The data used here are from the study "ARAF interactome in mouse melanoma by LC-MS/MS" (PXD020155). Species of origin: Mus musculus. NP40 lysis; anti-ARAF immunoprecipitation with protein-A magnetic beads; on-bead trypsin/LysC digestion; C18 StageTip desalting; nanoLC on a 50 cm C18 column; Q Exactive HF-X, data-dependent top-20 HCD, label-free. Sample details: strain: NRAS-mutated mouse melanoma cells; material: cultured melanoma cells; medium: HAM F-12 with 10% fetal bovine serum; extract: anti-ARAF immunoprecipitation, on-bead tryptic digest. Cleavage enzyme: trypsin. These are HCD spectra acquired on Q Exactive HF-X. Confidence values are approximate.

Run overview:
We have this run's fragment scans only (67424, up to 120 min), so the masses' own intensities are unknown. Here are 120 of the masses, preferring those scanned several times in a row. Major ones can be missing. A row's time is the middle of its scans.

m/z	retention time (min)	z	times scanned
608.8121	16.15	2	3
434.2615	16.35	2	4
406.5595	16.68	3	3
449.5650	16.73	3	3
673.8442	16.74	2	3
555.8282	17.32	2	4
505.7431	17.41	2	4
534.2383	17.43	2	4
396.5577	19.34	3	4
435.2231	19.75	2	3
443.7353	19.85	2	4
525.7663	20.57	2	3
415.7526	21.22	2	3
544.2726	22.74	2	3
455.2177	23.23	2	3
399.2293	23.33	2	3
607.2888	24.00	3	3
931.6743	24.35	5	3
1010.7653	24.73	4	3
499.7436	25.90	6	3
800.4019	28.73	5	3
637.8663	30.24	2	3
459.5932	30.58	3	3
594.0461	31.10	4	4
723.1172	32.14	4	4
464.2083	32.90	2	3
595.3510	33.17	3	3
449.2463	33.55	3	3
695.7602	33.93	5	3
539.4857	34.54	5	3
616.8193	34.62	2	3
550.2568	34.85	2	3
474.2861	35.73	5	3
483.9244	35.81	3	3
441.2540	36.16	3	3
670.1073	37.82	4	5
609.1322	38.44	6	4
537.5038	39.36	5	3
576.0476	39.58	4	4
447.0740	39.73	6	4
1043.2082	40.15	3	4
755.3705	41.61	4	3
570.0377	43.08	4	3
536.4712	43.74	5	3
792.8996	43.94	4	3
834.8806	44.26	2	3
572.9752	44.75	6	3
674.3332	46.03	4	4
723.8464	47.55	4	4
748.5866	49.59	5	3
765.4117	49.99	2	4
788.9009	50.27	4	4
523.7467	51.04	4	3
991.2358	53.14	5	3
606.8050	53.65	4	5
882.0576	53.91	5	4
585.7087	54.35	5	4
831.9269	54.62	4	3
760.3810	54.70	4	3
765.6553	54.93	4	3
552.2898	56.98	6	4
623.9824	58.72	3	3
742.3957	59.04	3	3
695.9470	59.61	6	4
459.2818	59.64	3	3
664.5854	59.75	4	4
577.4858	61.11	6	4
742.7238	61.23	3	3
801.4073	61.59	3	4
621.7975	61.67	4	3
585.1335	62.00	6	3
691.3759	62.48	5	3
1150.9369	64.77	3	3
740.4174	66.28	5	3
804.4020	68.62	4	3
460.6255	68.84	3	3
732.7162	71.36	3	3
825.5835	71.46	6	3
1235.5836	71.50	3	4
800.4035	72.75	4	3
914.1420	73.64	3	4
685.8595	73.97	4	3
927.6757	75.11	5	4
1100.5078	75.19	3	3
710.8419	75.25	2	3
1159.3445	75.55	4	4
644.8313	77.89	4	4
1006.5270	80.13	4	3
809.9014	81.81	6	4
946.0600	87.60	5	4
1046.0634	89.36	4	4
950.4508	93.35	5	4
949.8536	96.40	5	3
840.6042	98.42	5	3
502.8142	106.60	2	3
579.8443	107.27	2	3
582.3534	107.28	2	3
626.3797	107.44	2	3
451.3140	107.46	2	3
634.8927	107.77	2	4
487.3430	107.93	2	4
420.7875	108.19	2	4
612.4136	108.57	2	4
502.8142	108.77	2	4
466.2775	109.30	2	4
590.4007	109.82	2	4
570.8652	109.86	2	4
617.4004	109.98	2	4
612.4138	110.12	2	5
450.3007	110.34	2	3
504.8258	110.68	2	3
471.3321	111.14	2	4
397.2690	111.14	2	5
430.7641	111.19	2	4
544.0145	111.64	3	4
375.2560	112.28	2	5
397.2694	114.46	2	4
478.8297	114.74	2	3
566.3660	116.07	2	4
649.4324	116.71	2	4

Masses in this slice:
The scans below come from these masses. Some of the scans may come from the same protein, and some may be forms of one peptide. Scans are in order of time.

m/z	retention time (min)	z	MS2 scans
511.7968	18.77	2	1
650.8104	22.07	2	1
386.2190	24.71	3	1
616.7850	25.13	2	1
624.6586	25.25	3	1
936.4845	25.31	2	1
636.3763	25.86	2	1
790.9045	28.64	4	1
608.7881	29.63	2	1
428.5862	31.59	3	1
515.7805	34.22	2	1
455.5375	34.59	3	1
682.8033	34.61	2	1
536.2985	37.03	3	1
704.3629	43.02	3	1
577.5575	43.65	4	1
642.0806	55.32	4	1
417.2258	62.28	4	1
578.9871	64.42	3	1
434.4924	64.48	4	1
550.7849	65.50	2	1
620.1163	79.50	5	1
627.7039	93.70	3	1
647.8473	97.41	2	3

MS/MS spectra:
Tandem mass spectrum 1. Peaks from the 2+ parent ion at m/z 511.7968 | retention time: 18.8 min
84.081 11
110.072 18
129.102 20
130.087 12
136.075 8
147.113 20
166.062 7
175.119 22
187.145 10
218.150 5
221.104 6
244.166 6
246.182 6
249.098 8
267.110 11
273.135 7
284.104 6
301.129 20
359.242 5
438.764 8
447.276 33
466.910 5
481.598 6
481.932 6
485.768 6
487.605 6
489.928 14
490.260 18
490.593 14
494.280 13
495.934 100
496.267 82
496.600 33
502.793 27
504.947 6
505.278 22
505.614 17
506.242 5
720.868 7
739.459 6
Matched peaks: 175.12 -> y1 +R, 359.24 -> y3 +LA, 447.28 -> y7^2, 267.11 -> b2 +EH, 739.46 -> y6-NH3, 438.76 -> y7-NH3^2, 249.10 -> b2-H2O, 502.79 -> prec-H2O^2, 110.07 -> imm H
Suggested sequence: EHQRILAR, probability 99%
Protein: Eukaryotic translation initiation factor 3 subunit A (Eif3a, P23116)

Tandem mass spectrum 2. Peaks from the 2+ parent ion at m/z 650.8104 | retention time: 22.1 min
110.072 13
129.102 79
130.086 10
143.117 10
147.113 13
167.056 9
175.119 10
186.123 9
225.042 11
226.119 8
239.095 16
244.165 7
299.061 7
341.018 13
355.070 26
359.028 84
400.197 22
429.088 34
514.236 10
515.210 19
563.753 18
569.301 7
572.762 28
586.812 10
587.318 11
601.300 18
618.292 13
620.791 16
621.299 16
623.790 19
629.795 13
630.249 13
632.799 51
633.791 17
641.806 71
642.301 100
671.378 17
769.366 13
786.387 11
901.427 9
Matched peaks: 175.12 -> y1 +R, 671.38 -> y5, 786.39 -> y6 +D, 901.43 -> y7 +D, 572.76 -> y10^2 +GAD, 400.20 -> b4, 630.25 -> b6 +DD, 563.75 -> b10^2, 769.37 -> y6-NH3, 641.81 -> prec-H2O^2, 642.30 -> prec-NH3^2
Suggested sequence: RGADDDRGPWR, probability 99%
Protein: Eukaryotic translation initiation factor 3 subunit A (Eif3a, P23116)

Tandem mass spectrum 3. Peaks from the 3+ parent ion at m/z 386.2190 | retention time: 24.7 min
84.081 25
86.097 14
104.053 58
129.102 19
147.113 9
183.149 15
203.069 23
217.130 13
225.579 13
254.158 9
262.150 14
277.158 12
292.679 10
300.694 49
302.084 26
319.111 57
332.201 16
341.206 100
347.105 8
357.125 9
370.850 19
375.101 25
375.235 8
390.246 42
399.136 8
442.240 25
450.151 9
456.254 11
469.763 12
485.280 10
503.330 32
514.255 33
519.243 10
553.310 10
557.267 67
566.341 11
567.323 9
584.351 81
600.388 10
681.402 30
Matched peaks: 147.11 -> y1 +K, 390.25 -> y3 +SR, 503.33 -> y4 +L, 600.39 -> y5 +P, 300.69 -> y5^2, 442.24 -> b4, 557.27 -> b5 +D, 129.10 -> y1-H2O, 84.08 -> imm K-NH3, 86.10 -> imm L/I
Suggested sequence: RLGDDPLSRK, probability 99%
Protein: Eukaryotic translation initiation factor 3 subunit A (Eif3a, P23116)

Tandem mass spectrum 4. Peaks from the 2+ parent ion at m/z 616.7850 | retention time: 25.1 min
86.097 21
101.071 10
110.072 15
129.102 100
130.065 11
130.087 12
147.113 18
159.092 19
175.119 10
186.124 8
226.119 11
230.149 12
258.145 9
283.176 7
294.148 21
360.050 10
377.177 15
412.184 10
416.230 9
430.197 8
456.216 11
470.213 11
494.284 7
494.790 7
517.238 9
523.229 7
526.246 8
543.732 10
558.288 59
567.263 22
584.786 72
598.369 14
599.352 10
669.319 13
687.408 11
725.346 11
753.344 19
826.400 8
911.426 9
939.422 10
Matched peaks: 147.11 -> y1 +K, 294.15 -> y2 +M[Oxidation], 567.26 -> b5, 753.34 -> b6 +W, 377.18 -> b6^2, 939.42 -> b7 +W, 470.21 -> b7^2, 543.73 -> b8^2 +M[Oxidation], 129.10 -> y1-H2O, 130.09 -> y1-NH3, 230.15 -> y2-CH4SO, 416.23 -> y3-CH4SO, 826.40 -> y6-CH4SO, 725.35 -> a6, 911.43 -> a7, 584.79 -> prec-CH4SO^2, 110.07 -> imm H, 159.09 -> imm W
Suggested sequence: RGESHWWM[Oxidation]K, probability 99%
Protein: E3 ubiquitin-protein ligase MYCBP2 (Mycbp2, Q7TPH6)

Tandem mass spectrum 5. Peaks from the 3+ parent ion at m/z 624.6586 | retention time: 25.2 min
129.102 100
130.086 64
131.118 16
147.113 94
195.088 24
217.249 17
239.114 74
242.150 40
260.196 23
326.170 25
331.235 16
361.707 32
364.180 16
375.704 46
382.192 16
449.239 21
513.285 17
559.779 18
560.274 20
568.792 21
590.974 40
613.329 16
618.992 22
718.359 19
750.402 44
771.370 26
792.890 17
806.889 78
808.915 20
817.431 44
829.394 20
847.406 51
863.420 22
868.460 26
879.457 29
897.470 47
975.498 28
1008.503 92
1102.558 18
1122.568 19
Matched peaks: 147.11 -> y1 +K, 260.20 -> y2 +I, 331.24 -> y3 +A, 718.36 -> y6 +EEE, 847.41 -> y7 +E, 975.50 -> y8 +K, 1122.57 -> y9 +F, 817.43 -> y13^2, 590.97 -> y14^3 +H, 239.11 -> b2 +TH, 326.17 -> b5^2 +QRQ, 750.40 -> b6 +V, 375.70 -> b6^2, 897.47 -> b7 +F, 449.24 -> b7^2, 513.29 -> b8^2 +K, 771.37 -> b12^2, 806.89 -> b13^2 +A, 129.10 -> y1-H2O, 130.09 -> y1-NH3, 829.39 -> y7-H2O, 808.92 -> y13-NH3^2, 879.46 -> b7-H2O
Suggested sequence: THQRQVFKEEEEAIK, probability 99%
Protein: E3 ubiquitin-protein ligase MYCBP2 (Mycbp2, Q7TPH6)

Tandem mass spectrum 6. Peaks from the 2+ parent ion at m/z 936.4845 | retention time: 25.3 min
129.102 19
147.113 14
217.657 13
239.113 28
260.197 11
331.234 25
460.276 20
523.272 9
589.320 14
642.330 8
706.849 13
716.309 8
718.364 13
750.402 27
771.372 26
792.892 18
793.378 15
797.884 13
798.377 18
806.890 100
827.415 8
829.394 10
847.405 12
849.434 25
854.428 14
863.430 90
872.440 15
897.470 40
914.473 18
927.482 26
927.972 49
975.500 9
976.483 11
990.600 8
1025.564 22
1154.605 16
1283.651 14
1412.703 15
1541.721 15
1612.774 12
Same neutral mass as scan 5, at another charge and at about the same time. The peaks in common include that scan's b12^2, b13^2, y1, y2, y3, y6, y7 and y8.
Matched peaks: 147.11 -> y1 +K, 260.20 -> y2 +I, 331.23 -> y3 +A, 460.28 -> y4 +E, 589.32 -> y5 +E, 718.36 -> y6 +E, 847.41 -> y7 +E, 975.50 -> y8 +K, 239.11 -> b2 +TH, 523.27 -> b4 +QR, 750.40 -> b6 +QV, 897.47 -> b7 +F, 1025.56 -> b8 +K, 1154.61 -> b9 +E, 1283.65 -> b10 +E, 642.33 -> b10^2, 1412.70 -> b11 +E, 706.85 -> b11^2, 771.37 -> b12^2 +E, 1612.77 -> b13 +A, 806.89 -> b13^2, 863.43 -> b14^2 +I, 129.10 -> y1-H2O, 829.39 -> y7-H2O, 797.88 -> b13-H2O^2, 798.38 -> b13-NH3^2, 854.43 -> b14-H2O^2, 927.48 -> prec-H2O^2, 927.97 -> prec-NH3^2
Suggested sequence: THQRQVFKEEEEAIK, probability 99%
Protein: E3 ubiquitin-protein ligase MYCBP2 (Mycbp2, Q7TPH6)

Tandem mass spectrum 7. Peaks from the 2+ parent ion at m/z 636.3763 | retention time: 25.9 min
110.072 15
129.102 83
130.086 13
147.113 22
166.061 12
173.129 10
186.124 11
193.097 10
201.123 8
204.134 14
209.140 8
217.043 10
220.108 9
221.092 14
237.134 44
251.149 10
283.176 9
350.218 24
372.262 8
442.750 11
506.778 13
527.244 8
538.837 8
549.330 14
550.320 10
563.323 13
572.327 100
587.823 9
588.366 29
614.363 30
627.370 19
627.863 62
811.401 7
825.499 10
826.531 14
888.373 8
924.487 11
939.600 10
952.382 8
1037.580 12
Matched peaks: 147.11 -> y1 +K, 201.12 -> b2 +TV, 442.75 -> b7^2, 506.78 -> b8^2 +Q, 563.32 -> b9^2 +I, 129.10 -> y1-H2O, 130.09 -> y1-NH3, 173.13 -> a2, 627.37 -> prec-H2O^2, 627.86 -> prec-NH3^2
Suggested sequence: TVRERLEQIK, probability 90%
Protein: Eukaryotic translation initiation factor 3 subunit A (Eif3a, P23116)

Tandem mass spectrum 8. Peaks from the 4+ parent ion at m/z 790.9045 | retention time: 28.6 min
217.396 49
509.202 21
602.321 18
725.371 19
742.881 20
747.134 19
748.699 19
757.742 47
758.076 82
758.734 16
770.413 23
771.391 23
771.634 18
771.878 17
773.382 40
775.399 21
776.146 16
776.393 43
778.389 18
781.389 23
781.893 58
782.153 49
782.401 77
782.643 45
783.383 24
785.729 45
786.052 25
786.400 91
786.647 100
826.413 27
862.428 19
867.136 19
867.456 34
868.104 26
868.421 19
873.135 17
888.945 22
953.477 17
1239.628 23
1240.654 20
Matched peaks: no ion series assigned
Suggested sequence: not identified

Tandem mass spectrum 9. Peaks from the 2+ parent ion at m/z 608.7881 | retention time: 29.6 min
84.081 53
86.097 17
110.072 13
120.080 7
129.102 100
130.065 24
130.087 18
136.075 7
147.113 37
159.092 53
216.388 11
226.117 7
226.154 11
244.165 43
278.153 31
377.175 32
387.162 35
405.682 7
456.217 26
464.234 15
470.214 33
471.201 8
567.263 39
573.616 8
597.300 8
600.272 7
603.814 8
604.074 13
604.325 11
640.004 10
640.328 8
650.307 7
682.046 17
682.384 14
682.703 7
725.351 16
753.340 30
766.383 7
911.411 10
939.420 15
Compared with scan 4, this peptide measures about 15.99 Da lighter. The peaks in common include scan 4's b5, b6, b6^2, b7, b7^2 and y1. Moved by the same mass: scan 4's y2 to 278.15.
Matched peaks: 147.11 -> y1 +K, 278.15 -> y2 +M, 464.23 -> y3 +W, 650.31 -> y4 +W, 567.26 -> b5, 753.34 -> b6 +W, 377.18 -> b6^2, 939.42 -> b7 +W, 470.21 -> b7^2, 129.10 -> y1-H2O, 130.09 -> y1-NH3, 725.35 -> a6, 600.27 -> prec-NH3^2, 84.08 -> imm K-NH3, 110.07 -> imm H, 159.09 -> imm W
Suggested sequence: RGESHWWMK, probability 99%
Protein: E3 ubiquitin-protein ligase MYCBP2 (Mycbp2, Q7TPH6)

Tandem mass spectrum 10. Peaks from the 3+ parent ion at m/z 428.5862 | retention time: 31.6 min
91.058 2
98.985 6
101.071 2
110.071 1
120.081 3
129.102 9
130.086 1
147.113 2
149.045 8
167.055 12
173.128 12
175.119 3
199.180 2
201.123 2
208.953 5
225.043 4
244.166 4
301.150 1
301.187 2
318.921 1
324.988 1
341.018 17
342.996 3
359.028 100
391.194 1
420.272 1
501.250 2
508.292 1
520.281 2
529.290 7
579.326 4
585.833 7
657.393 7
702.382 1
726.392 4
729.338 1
Matched peaks: 175.12 -> y1 +R, 391.19 -> y3 +SE, 702.38 -> y6 +PTI, 529.29 -> y9^2 +QRA, 585.83 -> y10^2 +L, 520.28 -> y9-H2O^2, 199.18 -> a2, 101.07 -> imm Q
Suggested sequence: ILQRAPTISER, probability 90%
Protein: Serine/threonine-protein kinase OSR1 (Oxsr1, Q6P9R2)

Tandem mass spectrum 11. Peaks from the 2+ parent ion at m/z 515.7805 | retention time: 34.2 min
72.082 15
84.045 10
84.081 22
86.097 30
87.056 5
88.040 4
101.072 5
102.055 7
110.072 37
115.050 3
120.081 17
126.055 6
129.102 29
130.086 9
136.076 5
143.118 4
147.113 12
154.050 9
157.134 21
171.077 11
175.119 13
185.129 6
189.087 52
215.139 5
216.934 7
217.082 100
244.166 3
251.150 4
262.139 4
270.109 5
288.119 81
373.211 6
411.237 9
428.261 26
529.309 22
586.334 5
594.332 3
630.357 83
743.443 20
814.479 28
Matched peaks: 175.12 -> y1 +R, 428.26 -> y4 +PGV, 529.31 -> y5 +T, 630.36 -> y6 +T, 743.44 -> y7 +I, 814.48 -> y8 +A, 217.08 -> b2 +SE, 288.12 -> b3 +A, 411.24 -> y4-NH3, 270.11 -> b3-H2O, 189.09 -> a2, 157.13 -> AI-CO internal, 185.13 -> AI internal, 215.14 -> IT internal, 72.08 -> imm V, 84.05 -> imm E-H2O, 86.10 -> imm L/I, 102.06 -> imm E
Suggested sequence: SEAITTPGVR, probability 99%
Protein: E3 ubiquitin-protein ligase MYCBP2 (Mycbp2, Q7TPH6)

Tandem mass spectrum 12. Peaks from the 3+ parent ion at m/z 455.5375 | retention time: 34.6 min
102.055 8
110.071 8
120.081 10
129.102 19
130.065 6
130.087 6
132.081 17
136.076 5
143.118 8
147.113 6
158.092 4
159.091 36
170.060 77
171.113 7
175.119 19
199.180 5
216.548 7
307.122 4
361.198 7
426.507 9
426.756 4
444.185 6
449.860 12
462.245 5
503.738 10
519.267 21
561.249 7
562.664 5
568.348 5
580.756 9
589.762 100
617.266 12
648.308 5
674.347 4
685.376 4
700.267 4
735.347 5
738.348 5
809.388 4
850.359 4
Matched peaks: 175.12 -> y1 +R, 361.20 -> y2 +W, 462.25 -> y3 +T, 519.27 -> y4 +G, 648.31 -> y5 +E, 735.35 -> y6 +S, 850.36 -> y7 +D, 503.74 -> y8^2 +R, 561.25 -> y9^2 +D, 589.76 -> y10^2 +G, 158.09 -> y1-NH3, 580.76 -> y10-H2O^2, 307.12 -> b5-NH3^2, 700.27 -> b6-NH3, 449.86 -> prec-NH3^3, 444.19 -> GDRD internal, 102.06 -> imm E, 159.09 -> imm W
Suggested sequence: WGDRDSEGTWR, probability 99%
Protein: Eukaryotic translation initiation factor 3 subunit A (Eif3a, P23116)

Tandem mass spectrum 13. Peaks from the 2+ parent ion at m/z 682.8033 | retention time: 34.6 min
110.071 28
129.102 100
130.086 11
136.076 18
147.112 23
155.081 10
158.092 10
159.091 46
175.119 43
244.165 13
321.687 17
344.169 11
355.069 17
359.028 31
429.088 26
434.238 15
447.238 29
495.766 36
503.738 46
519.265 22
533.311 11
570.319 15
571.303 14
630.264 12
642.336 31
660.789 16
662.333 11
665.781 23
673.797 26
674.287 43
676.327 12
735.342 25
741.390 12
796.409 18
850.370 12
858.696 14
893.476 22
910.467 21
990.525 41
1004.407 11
Same neutral mass as scan 12, in a different charge state and at about the same time. Shared peaks include scan 12's y1, y4, y6, y7 and y8^2.
Matched peaks: 175.12 -> y1 +R, 519.27 -> y4 +GTW, 735.34 -> y6 +SE, 850.37 -> y7 +D, 503.74 -> y8^2 +R, 630.26 -> b5, 1004.41 -> b9, 158.09 -> y1-NH3, 344.17 -> y2-NH3, 673.80 -> prec-H2O^2, 674.29 -> prec-NH3^2, 159.09 -> imm W
Suggested sequence: WGDRDSEGTWR, probability 99%
Protein: Eukaryotic translation initiation factor 3 subunit A (Eif3a, P23116)

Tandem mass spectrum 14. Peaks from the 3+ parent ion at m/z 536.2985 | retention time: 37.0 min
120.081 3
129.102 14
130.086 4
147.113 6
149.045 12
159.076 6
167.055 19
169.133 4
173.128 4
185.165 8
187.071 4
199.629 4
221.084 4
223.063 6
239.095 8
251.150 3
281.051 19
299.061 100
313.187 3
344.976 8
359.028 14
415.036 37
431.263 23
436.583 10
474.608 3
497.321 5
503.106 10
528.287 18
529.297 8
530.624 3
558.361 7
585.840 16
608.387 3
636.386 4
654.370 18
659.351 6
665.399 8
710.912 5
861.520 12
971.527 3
Matched peaks: 147.11 -> y1 +K, 497.32 -> y4 +PRP, 529.30 -> y9^2, 585.84 -> y10^2 +L, 654.37 -> y11^2 +H, 436.58 -> y11^3, 710.91 -> y12^2 +L, 187.07 -> b2 +DA, 129.10 -> y1-H2O, 130.09 -> y1-NH3, 159.08 -> a2, 530.62 -> prec-NH3^3, 120.08 -> imm F
Suggested sequence: DALHLGFAREPRPK, probability 90%
Protein: mRNA decay activator protein ZFP36L2 (Zfp36l2, P23949)

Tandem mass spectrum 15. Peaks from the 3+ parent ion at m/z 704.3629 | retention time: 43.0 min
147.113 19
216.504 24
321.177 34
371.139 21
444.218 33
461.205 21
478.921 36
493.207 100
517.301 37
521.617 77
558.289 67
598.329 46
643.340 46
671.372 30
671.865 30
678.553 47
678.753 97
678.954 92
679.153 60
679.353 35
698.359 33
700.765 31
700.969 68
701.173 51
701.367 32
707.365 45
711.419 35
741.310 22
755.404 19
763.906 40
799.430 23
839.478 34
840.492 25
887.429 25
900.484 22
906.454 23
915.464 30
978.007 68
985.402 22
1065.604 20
Matched peaks: 147.11 -> y1 +K, 558.29 -> y5, 671.37 -> y6 +L, 799.43 -> y7 +Q, 900.48 -> y8 +T, 978.01 -> y18^2, 598.33 -> b5, 711.42 -> b6 +L, 839.48 -> b7 +Q, 698.36 -> prec-H2O^3
Suggested sequence: RELQALQGEGETQLPEGQK, probability 99%
Protein: Unconventional myosin-VIIa (Myo7a, P97479)

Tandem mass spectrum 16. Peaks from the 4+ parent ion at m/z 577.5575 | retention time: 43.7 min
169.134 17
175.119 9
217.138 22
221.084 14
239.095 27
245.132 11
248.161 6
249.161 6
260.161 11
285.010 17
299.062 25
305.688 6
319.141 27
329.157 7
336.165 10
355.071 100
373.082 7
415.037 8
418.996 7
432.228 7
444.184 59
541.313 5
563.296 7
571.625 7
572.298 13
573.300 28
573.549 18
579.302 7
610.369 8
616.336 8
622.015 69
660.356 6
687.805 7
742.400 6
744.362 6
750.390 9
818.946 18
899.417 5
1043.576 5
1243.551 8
Matched peaks: 175.12 -> y1 +R, 572.30 -> y5, 1043.58 -> y9, 818.95 -> y14^2, 622.02 -> y16^3 +AR, 660.36 -> y17^3 +D, 329.16 -> b3 +RGD, 444.18 -> b4 +D, 336.17 -> b6^2 +AR, 573.30 -> prec-NH3^4, 573.55 -> prec-NH3^4 isotope
Suggested sequence: RGDDARPGPWRPFVKPGGWR, probability 90%
Protein: Eukaryotic translation initiation factor 3 subunit A (Eif3a, P23116)

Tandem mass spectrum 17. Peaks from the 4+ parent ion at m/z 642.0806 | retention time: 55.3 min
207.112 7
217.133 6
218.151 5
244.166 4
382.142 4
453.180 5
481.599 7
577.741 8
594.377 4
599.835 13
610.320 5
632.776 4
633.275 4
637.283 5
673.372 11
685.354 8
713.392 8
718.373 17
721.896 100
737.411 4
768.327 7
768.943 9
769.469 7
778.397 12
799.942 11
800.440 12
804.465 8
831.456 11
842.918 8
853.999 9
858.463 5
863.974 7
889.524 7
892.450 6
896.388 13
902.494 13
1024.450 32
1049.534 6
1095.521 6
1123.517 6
Matched peaks: 599.84 -> y12^2, 673.37 -> y13^2 +F, 721.90 -> y14^2 +P, 481.60 -> y14^3, 799.94 -> y16^2 +GV, 863.97 -> y18^2 +GA, 637.28 -> b5, 768.33 -> b6 +M, 896.39 -> b8 +AG, 1024.45 -> b10 +AG, 1123.52 -> b11 +V, 713.39 -> y14-NH3^2, 1095.52 -> a11, 800.44 -> y16^2 isotope
Suggested sequence: RSYETMAGAGVPFSANGRPLASGIR, probability 90%
Protein: Metastasis-associated protein MTA2 (Mta2, Q9R190)
Likely interfering peptide: SFM[Oxidation]ALSQDIQK (2+), giving 382.14 -> b3, 453.18 -> b4, 718.37 -> y6, 831.46 -> y7, 902.49 -> y8, 1049.53 -> y9

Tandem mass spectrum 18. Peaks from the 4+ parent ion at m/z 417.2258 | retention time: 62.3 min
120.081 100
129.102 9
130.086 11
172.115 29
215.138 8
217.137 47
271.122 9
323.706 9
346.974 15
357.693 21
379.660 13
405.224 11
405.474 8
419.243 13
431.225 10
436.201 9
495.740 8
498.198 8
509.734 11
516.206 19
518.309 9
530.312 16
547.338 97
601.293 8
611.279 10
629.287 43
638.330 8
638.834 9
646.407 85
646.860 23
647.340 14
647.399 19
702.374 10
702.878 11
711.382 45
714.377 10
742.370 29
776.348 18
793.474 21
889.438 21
Matched peaks: 547.34 -> y4, 646.41 -> y5 +V, 323.71 -> y5^2, 793.47 -> y6 +F, 646.86 -> y10^2, 711.38 -> y11^2 +E, 129.10 -> y1-H2O, 130.09 -> y1-NH3, 530.31 -> y4-NH3, 702.37 -> y11-H2O^2, 217.14 -> a2, 516.21 -> EDRD internal, 120.08 -> imm F, 702.88 -> y11-H2O^2 isotope
Suggested sequence: MLEDRDLFVMRLK, probability 90%
Protein: Eukaryotic translation initiation factor 3 subunit A (Eif3a, P23116)

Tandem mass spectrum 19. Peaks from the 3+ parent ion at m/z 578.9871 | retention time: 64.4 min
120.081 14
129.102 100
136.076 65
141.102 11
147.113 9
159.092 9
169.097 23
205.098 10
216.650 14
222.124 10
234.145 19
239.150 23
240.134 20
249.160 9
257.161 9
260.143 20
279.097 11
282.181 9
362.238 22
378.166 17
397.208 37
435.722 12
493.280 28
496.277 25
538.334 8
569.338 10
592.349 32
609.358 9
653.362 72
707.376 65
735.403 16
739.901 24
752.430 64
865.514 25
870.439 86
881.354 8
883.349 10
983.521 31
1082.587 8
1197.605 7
Matched peaks: 147.11 -> y1 +K, 234.15 -> y2 +S, 362.24 -> y3 +K, 493.28 -> y4 +M, 592.35 -> y5 +V, 707.38 -> y6 +D, 870.44 -> y7 +Y, 435.72 -> y7^2, 983.52 -> y8 +L, 1082.59 -> y9 +V, 739.90 -> y13^2, 257.16 -> b2 +KQ, 538.33 -> b5 +PAL, 653.36 -> b6 +D, 752.43 -> b7 +V, 865.51 -> b8 +L, 129.10 -> y1-H2O, 239.15 -> b2-H2O, 240.13 -> b2-NH3, 120.08 -> b2-H2O^2, 169.10 -> b3-NH3^2, 735.40 -> b7-NH3, 260.14 -> MK internal, 279.10 -> YD internal, 282.18 -> PAL internal, 378.17 -> YDV internal, 397.21 -> PALD internal, 496.28 -> PALDV internal, 609.36 -> PALDVL internal, 136.08 -> imm Y
Suggested sequence: KQPALDVLYDVMKSK, probability 99%
Protein: Eukaryotic translation initiation factor 3 subunit A (Eif3a, P23116)

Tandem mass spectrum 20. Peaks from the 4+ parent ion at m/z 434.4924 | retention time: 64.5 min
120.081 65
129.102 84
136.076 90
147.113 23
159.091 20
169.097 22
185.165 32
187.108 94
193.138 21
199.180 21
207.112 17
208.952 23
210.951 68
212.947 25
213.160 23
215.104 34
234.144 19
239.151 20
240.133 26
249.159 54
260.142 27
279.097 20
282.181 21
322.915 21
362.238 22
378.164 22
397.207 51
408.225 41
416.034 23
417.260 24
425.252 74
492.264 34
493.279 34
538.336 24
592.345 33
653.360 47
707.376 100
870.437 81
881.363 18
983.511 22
Same neutral mass as scan 19, at another charge and at about the same time. Recurring here: that scan's y1, y2, y3, y4, y5, y6, y7 and y8.
Matched peaks: 147.11 -> y1 +K, 234.14 -> y2 +S, 362.24 -> y3 +K, 493.28 -> y4 +M, 592.35 -> y5 +V, 707.38 -> y6 +D, 870.44 -> y7 +Y, 983.51 -> y8 +L, 492.26 -> y8^2, 425.25 -> b4, 538.34 -> b5 +L, 653.36 -> b6 +D, 129.10 -> y1-H2O, 239.15 -> b2-H2O, 240.13 -> b2-NH3, 169.10 -> b3-NH3^2, 408.23 -> b4-NH3, 185.17 -> VL-CO internal, 187.11 -> DV-CO internal, 213.16 -> VL internal, 215.10 -> DV internal, 260.14 -> MK internal, 279.10 -> YD internal, 282.18 -> PAL internal, 378.16 -> YDV internal, 397.21 -> PALD internal, 136.08 -> imm Y
Suggested sequence: KQPALDVLYDVMKSK, probability 99%
Protein: Eukaryotic translation initiation factor 3 subunit A (Eif3a, P23116)

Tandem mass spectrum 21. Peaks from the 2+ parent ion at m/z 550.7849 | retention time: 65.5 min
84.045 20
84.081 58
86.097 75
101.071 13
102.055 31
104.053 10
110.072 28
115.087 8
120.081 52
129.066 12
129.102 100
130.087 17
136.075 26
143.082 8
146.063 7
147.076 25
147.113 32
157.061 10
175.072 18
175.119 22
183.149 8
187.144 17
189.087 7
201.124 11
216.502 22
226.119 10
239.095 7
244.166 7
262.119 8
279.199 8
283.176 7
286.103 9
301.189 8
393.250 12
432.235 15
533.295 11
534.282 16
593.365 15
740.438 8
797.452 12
Matched peaks: 147.11 -> y1 +K, 393.25 -> y3 +FV, 593.37 -> y5 +SL, 740.44 -> y6 +F, 797.45 -> y7 +G, 175.07 -> b2 +SS, 129.10 -> y1-H2O, 130.09 -> y1-NH3, 157.06 -> b2-H2O, 286.10 -> b3-H2O, 147.08 -> a2, 84.05 -> imm E-H2O, 84.08 -> imm K-NH3, 86.10 -> imm L/I, 102.06 -> imm E, 120.08 -> imm F
Suggested sequence: SSEGFSLFVK, probability 99%
Protein: Unconventional myosin-VIIa (Myo7a, P97479)

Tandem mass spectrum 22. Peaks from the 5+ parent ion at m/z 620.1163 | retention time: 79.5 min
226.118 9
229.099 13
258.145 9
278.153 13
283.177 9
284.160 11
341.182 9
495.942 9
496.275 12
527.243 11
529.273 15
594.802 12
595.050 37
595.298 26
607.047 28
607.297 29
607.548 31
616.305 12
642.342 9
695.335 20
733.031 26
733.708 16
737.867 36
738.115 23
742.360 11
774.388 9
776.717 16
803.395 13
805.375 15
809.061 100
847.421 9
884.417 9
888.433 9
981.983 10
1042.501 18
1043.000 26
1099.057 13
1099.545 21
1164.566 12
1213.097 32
Matched peaks: 278.15 -> y2 +MK, 1042.50 -> y16^2, 695.34 -> y16^3, 1099.06 -> y17^2 +I, 733.03 -> y17^3, 1164.57 -> y18^2 +M, 776.72 -> y18^3, 1213.10 -> y19^2 +P, 809.06 -> y19^3, 258.15 -> b3 +GVT, 341.18 -> b4-H2O, 1043.00 -> y16^2 isotope
Suggested sequence: GVTTVTLPMIFNSSYLRRGESHWWMK, probability 60%
Protein: E3 ubiquitin-protein ligase MYCBP2 (Mycbp2, Q7TPH6), if the peptide is right

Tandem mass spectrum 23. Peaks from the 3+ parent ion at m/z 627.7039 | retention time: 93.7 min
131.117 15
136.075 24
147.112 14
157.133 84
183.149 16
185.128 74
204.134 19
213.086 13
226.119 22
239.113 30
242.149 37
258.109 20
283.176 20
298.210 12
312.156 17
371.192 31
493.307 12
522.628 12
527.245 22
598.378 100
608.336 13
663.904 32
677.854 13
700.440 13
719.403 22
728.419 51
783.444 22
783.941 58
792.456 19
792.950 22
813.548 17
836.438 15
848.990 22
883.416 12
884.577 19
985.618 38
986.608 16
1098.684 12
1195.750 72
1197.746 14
Matched peaks: 147.11 -> y1 +K, 204.13 -> y2 +G, 700.44 -> y6, 884.58 -> y8 +AL, 985.62 -> y9 +T, 493.31 -> y9^2, 1098.68 -> y10 +L, 1195.75 -> y11 +P, 598.38 -> y11^2, 663.90 -> y12^2 +M, 728.42 -> y13^2 +E, 792.46 -> y14^2 +Q, 848.99 -> y15^2 +L, 185.13 -> b2 +AL, 298.21 -> b3 +L, 719.40 -> y13-H2O^2, 783.44 -> y14-H2O^2, 783.94 -> y14-NH3^2, 157.13 -> a2, 242.15 -> LQ internal, 258.11 -> QE internal, 371.19 -> LQE internal, 792.95 -> y14^2 isotope
Suggested sequence: ALLQEMPLTALLRNLGK, probability 99%
Protein: RNA-binding protein Ro60 (RO60, O08848)

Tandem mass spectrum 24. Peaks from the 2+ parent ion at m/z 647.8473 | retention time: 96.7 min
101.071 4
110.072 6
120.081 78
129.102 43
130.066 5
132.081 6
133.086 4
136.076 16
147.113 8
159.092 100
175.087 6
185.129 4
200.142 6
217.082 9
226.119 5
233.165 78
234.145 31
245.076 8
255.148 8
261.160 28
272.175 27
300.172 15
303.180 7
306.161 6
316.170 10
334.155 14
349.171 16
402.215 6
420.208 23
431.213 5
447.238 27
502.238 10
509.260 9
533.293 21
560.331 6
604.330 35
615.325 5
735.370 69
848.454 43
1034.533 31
Matched peaks: 147.11 -> y1 +K, 234.15 -> y2 +S, 349.17 -> y3 +D, 420.21 -> y4 +A, 533.29 -> y5 +L, 604.33 -> y6 +A, 735.37 -> y7 +M, 848.45 -> y8 +L, 1034.53 -> y9 +W, 261.16 -> b2 +LF, 447.24 -> b3 +W, 129.10 -> y1-H2O, 509.26 -> y9-NH3^2, 233.17 -> a2, 185.13 -> AL internal, 272.18 -> WL-CO internal, 300.17 -> WL internal, 306.16 -> FW-CO internal, 316.17 -> LMA internal, 334.16 -> FW internal, 431.21 -> WLM internal, 120.08 -> imm F, 159.09 -> imm W
Suggested sequence: LFWLMALADSK, probability 99%
Protein: E3 ubiquitin-protein ligase MYCBP2 (Mycbp2, Q7TPH6)

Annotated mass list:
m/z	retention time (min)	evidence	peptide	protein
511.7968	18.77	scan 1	EHQRILAR	Eif3a
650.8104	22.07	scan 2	RGADDDRGPWR	Eif3a
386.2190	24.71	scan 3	RLGDDPLSRK	Eif3a
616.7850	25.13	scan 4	RGESHWWM[Oxidation]K	Mycbp2
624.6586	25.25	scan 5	THQRQVFKEEEEAIK	Mycbp2
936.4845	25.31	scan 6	THQRQVFKEEEEAIK	Mycbp2
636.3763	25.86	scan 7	TVRERLEQIK	Eif3a
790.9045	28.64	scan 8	unknown	-
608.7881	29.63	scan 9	RGESHWWMK	Mycbp2
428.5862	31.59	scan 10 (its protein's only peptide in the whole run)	ILQRAPTISER	Oxsr1 (rests on one peptide)
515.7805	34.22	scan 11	SEAITTPGVR	Mycbp2
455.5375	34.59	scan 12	WGDRDSEGTWR	Eif3a
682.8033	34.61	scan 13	WGDRDSEGTWR	Eif3a
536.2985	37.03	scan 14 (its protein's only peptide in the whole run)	DALHLGFAREPRPK	Zfp36l2 (rests on one peptide)
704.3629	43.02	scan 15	RELQALQGEGETQLPEGQK	Myo7a
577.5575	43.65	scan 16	RGDDARPGPWRPFVKPGGWR	Eif3a
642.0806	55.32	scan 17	RSYETMAGAGVPFSANGRPLASGIR	Mta2
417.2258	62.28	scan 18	MLEDRDLFVMRLK	Eif3a
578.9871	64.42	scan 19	KQPALDVLYDVMKSK	Eif3a
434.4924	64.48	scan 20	KQPALDVLYDVMKSK	Eif3a
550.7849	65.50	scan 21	SSEGFSLFVK	Myo7a
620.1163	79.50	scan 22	GVTTVTLPMIFNSSYLRRGESHWWMK (uncertain)	Mycbp2, if the peptide is right
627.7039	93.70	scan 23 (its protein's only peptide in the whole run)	ALLQEMPLTALLRNLGK	RO60 (rests on one peptide)
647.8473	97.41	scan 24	LFWLMALADSK	Mycbp2

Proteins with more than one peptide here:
- Scans 1, 2, 3, 7, 12, 13, 16, 18, 19 and 20: 8 peptides of Eukaryotic translation initiation factor 3 subunit A (Eif3a, P23116). These scans cover residues 24-38, 564-571, 635-644, 753-765, 877-886, 890-900, 1101-1111 and 1121-1140 of its 1344 residues.
- Scans 4, 5, 6, 9, 11 and 24: 4 peptides of E3 ubiquitin-protein ligase MYCBP2 (Mycbp2, Q7TPH6). These scans cover residues 4227-4235, 4368-4382, 4394-4404 and 4588-4597 of its 4749 residues. Scan 22 may belong here too.
- Scans 15 and 21: 2 peptides of Unconventional myosin-VIIa (Myo7a, P97479). These scans cover residues 1085-1103 and 1939-1948 of its 2215 residues.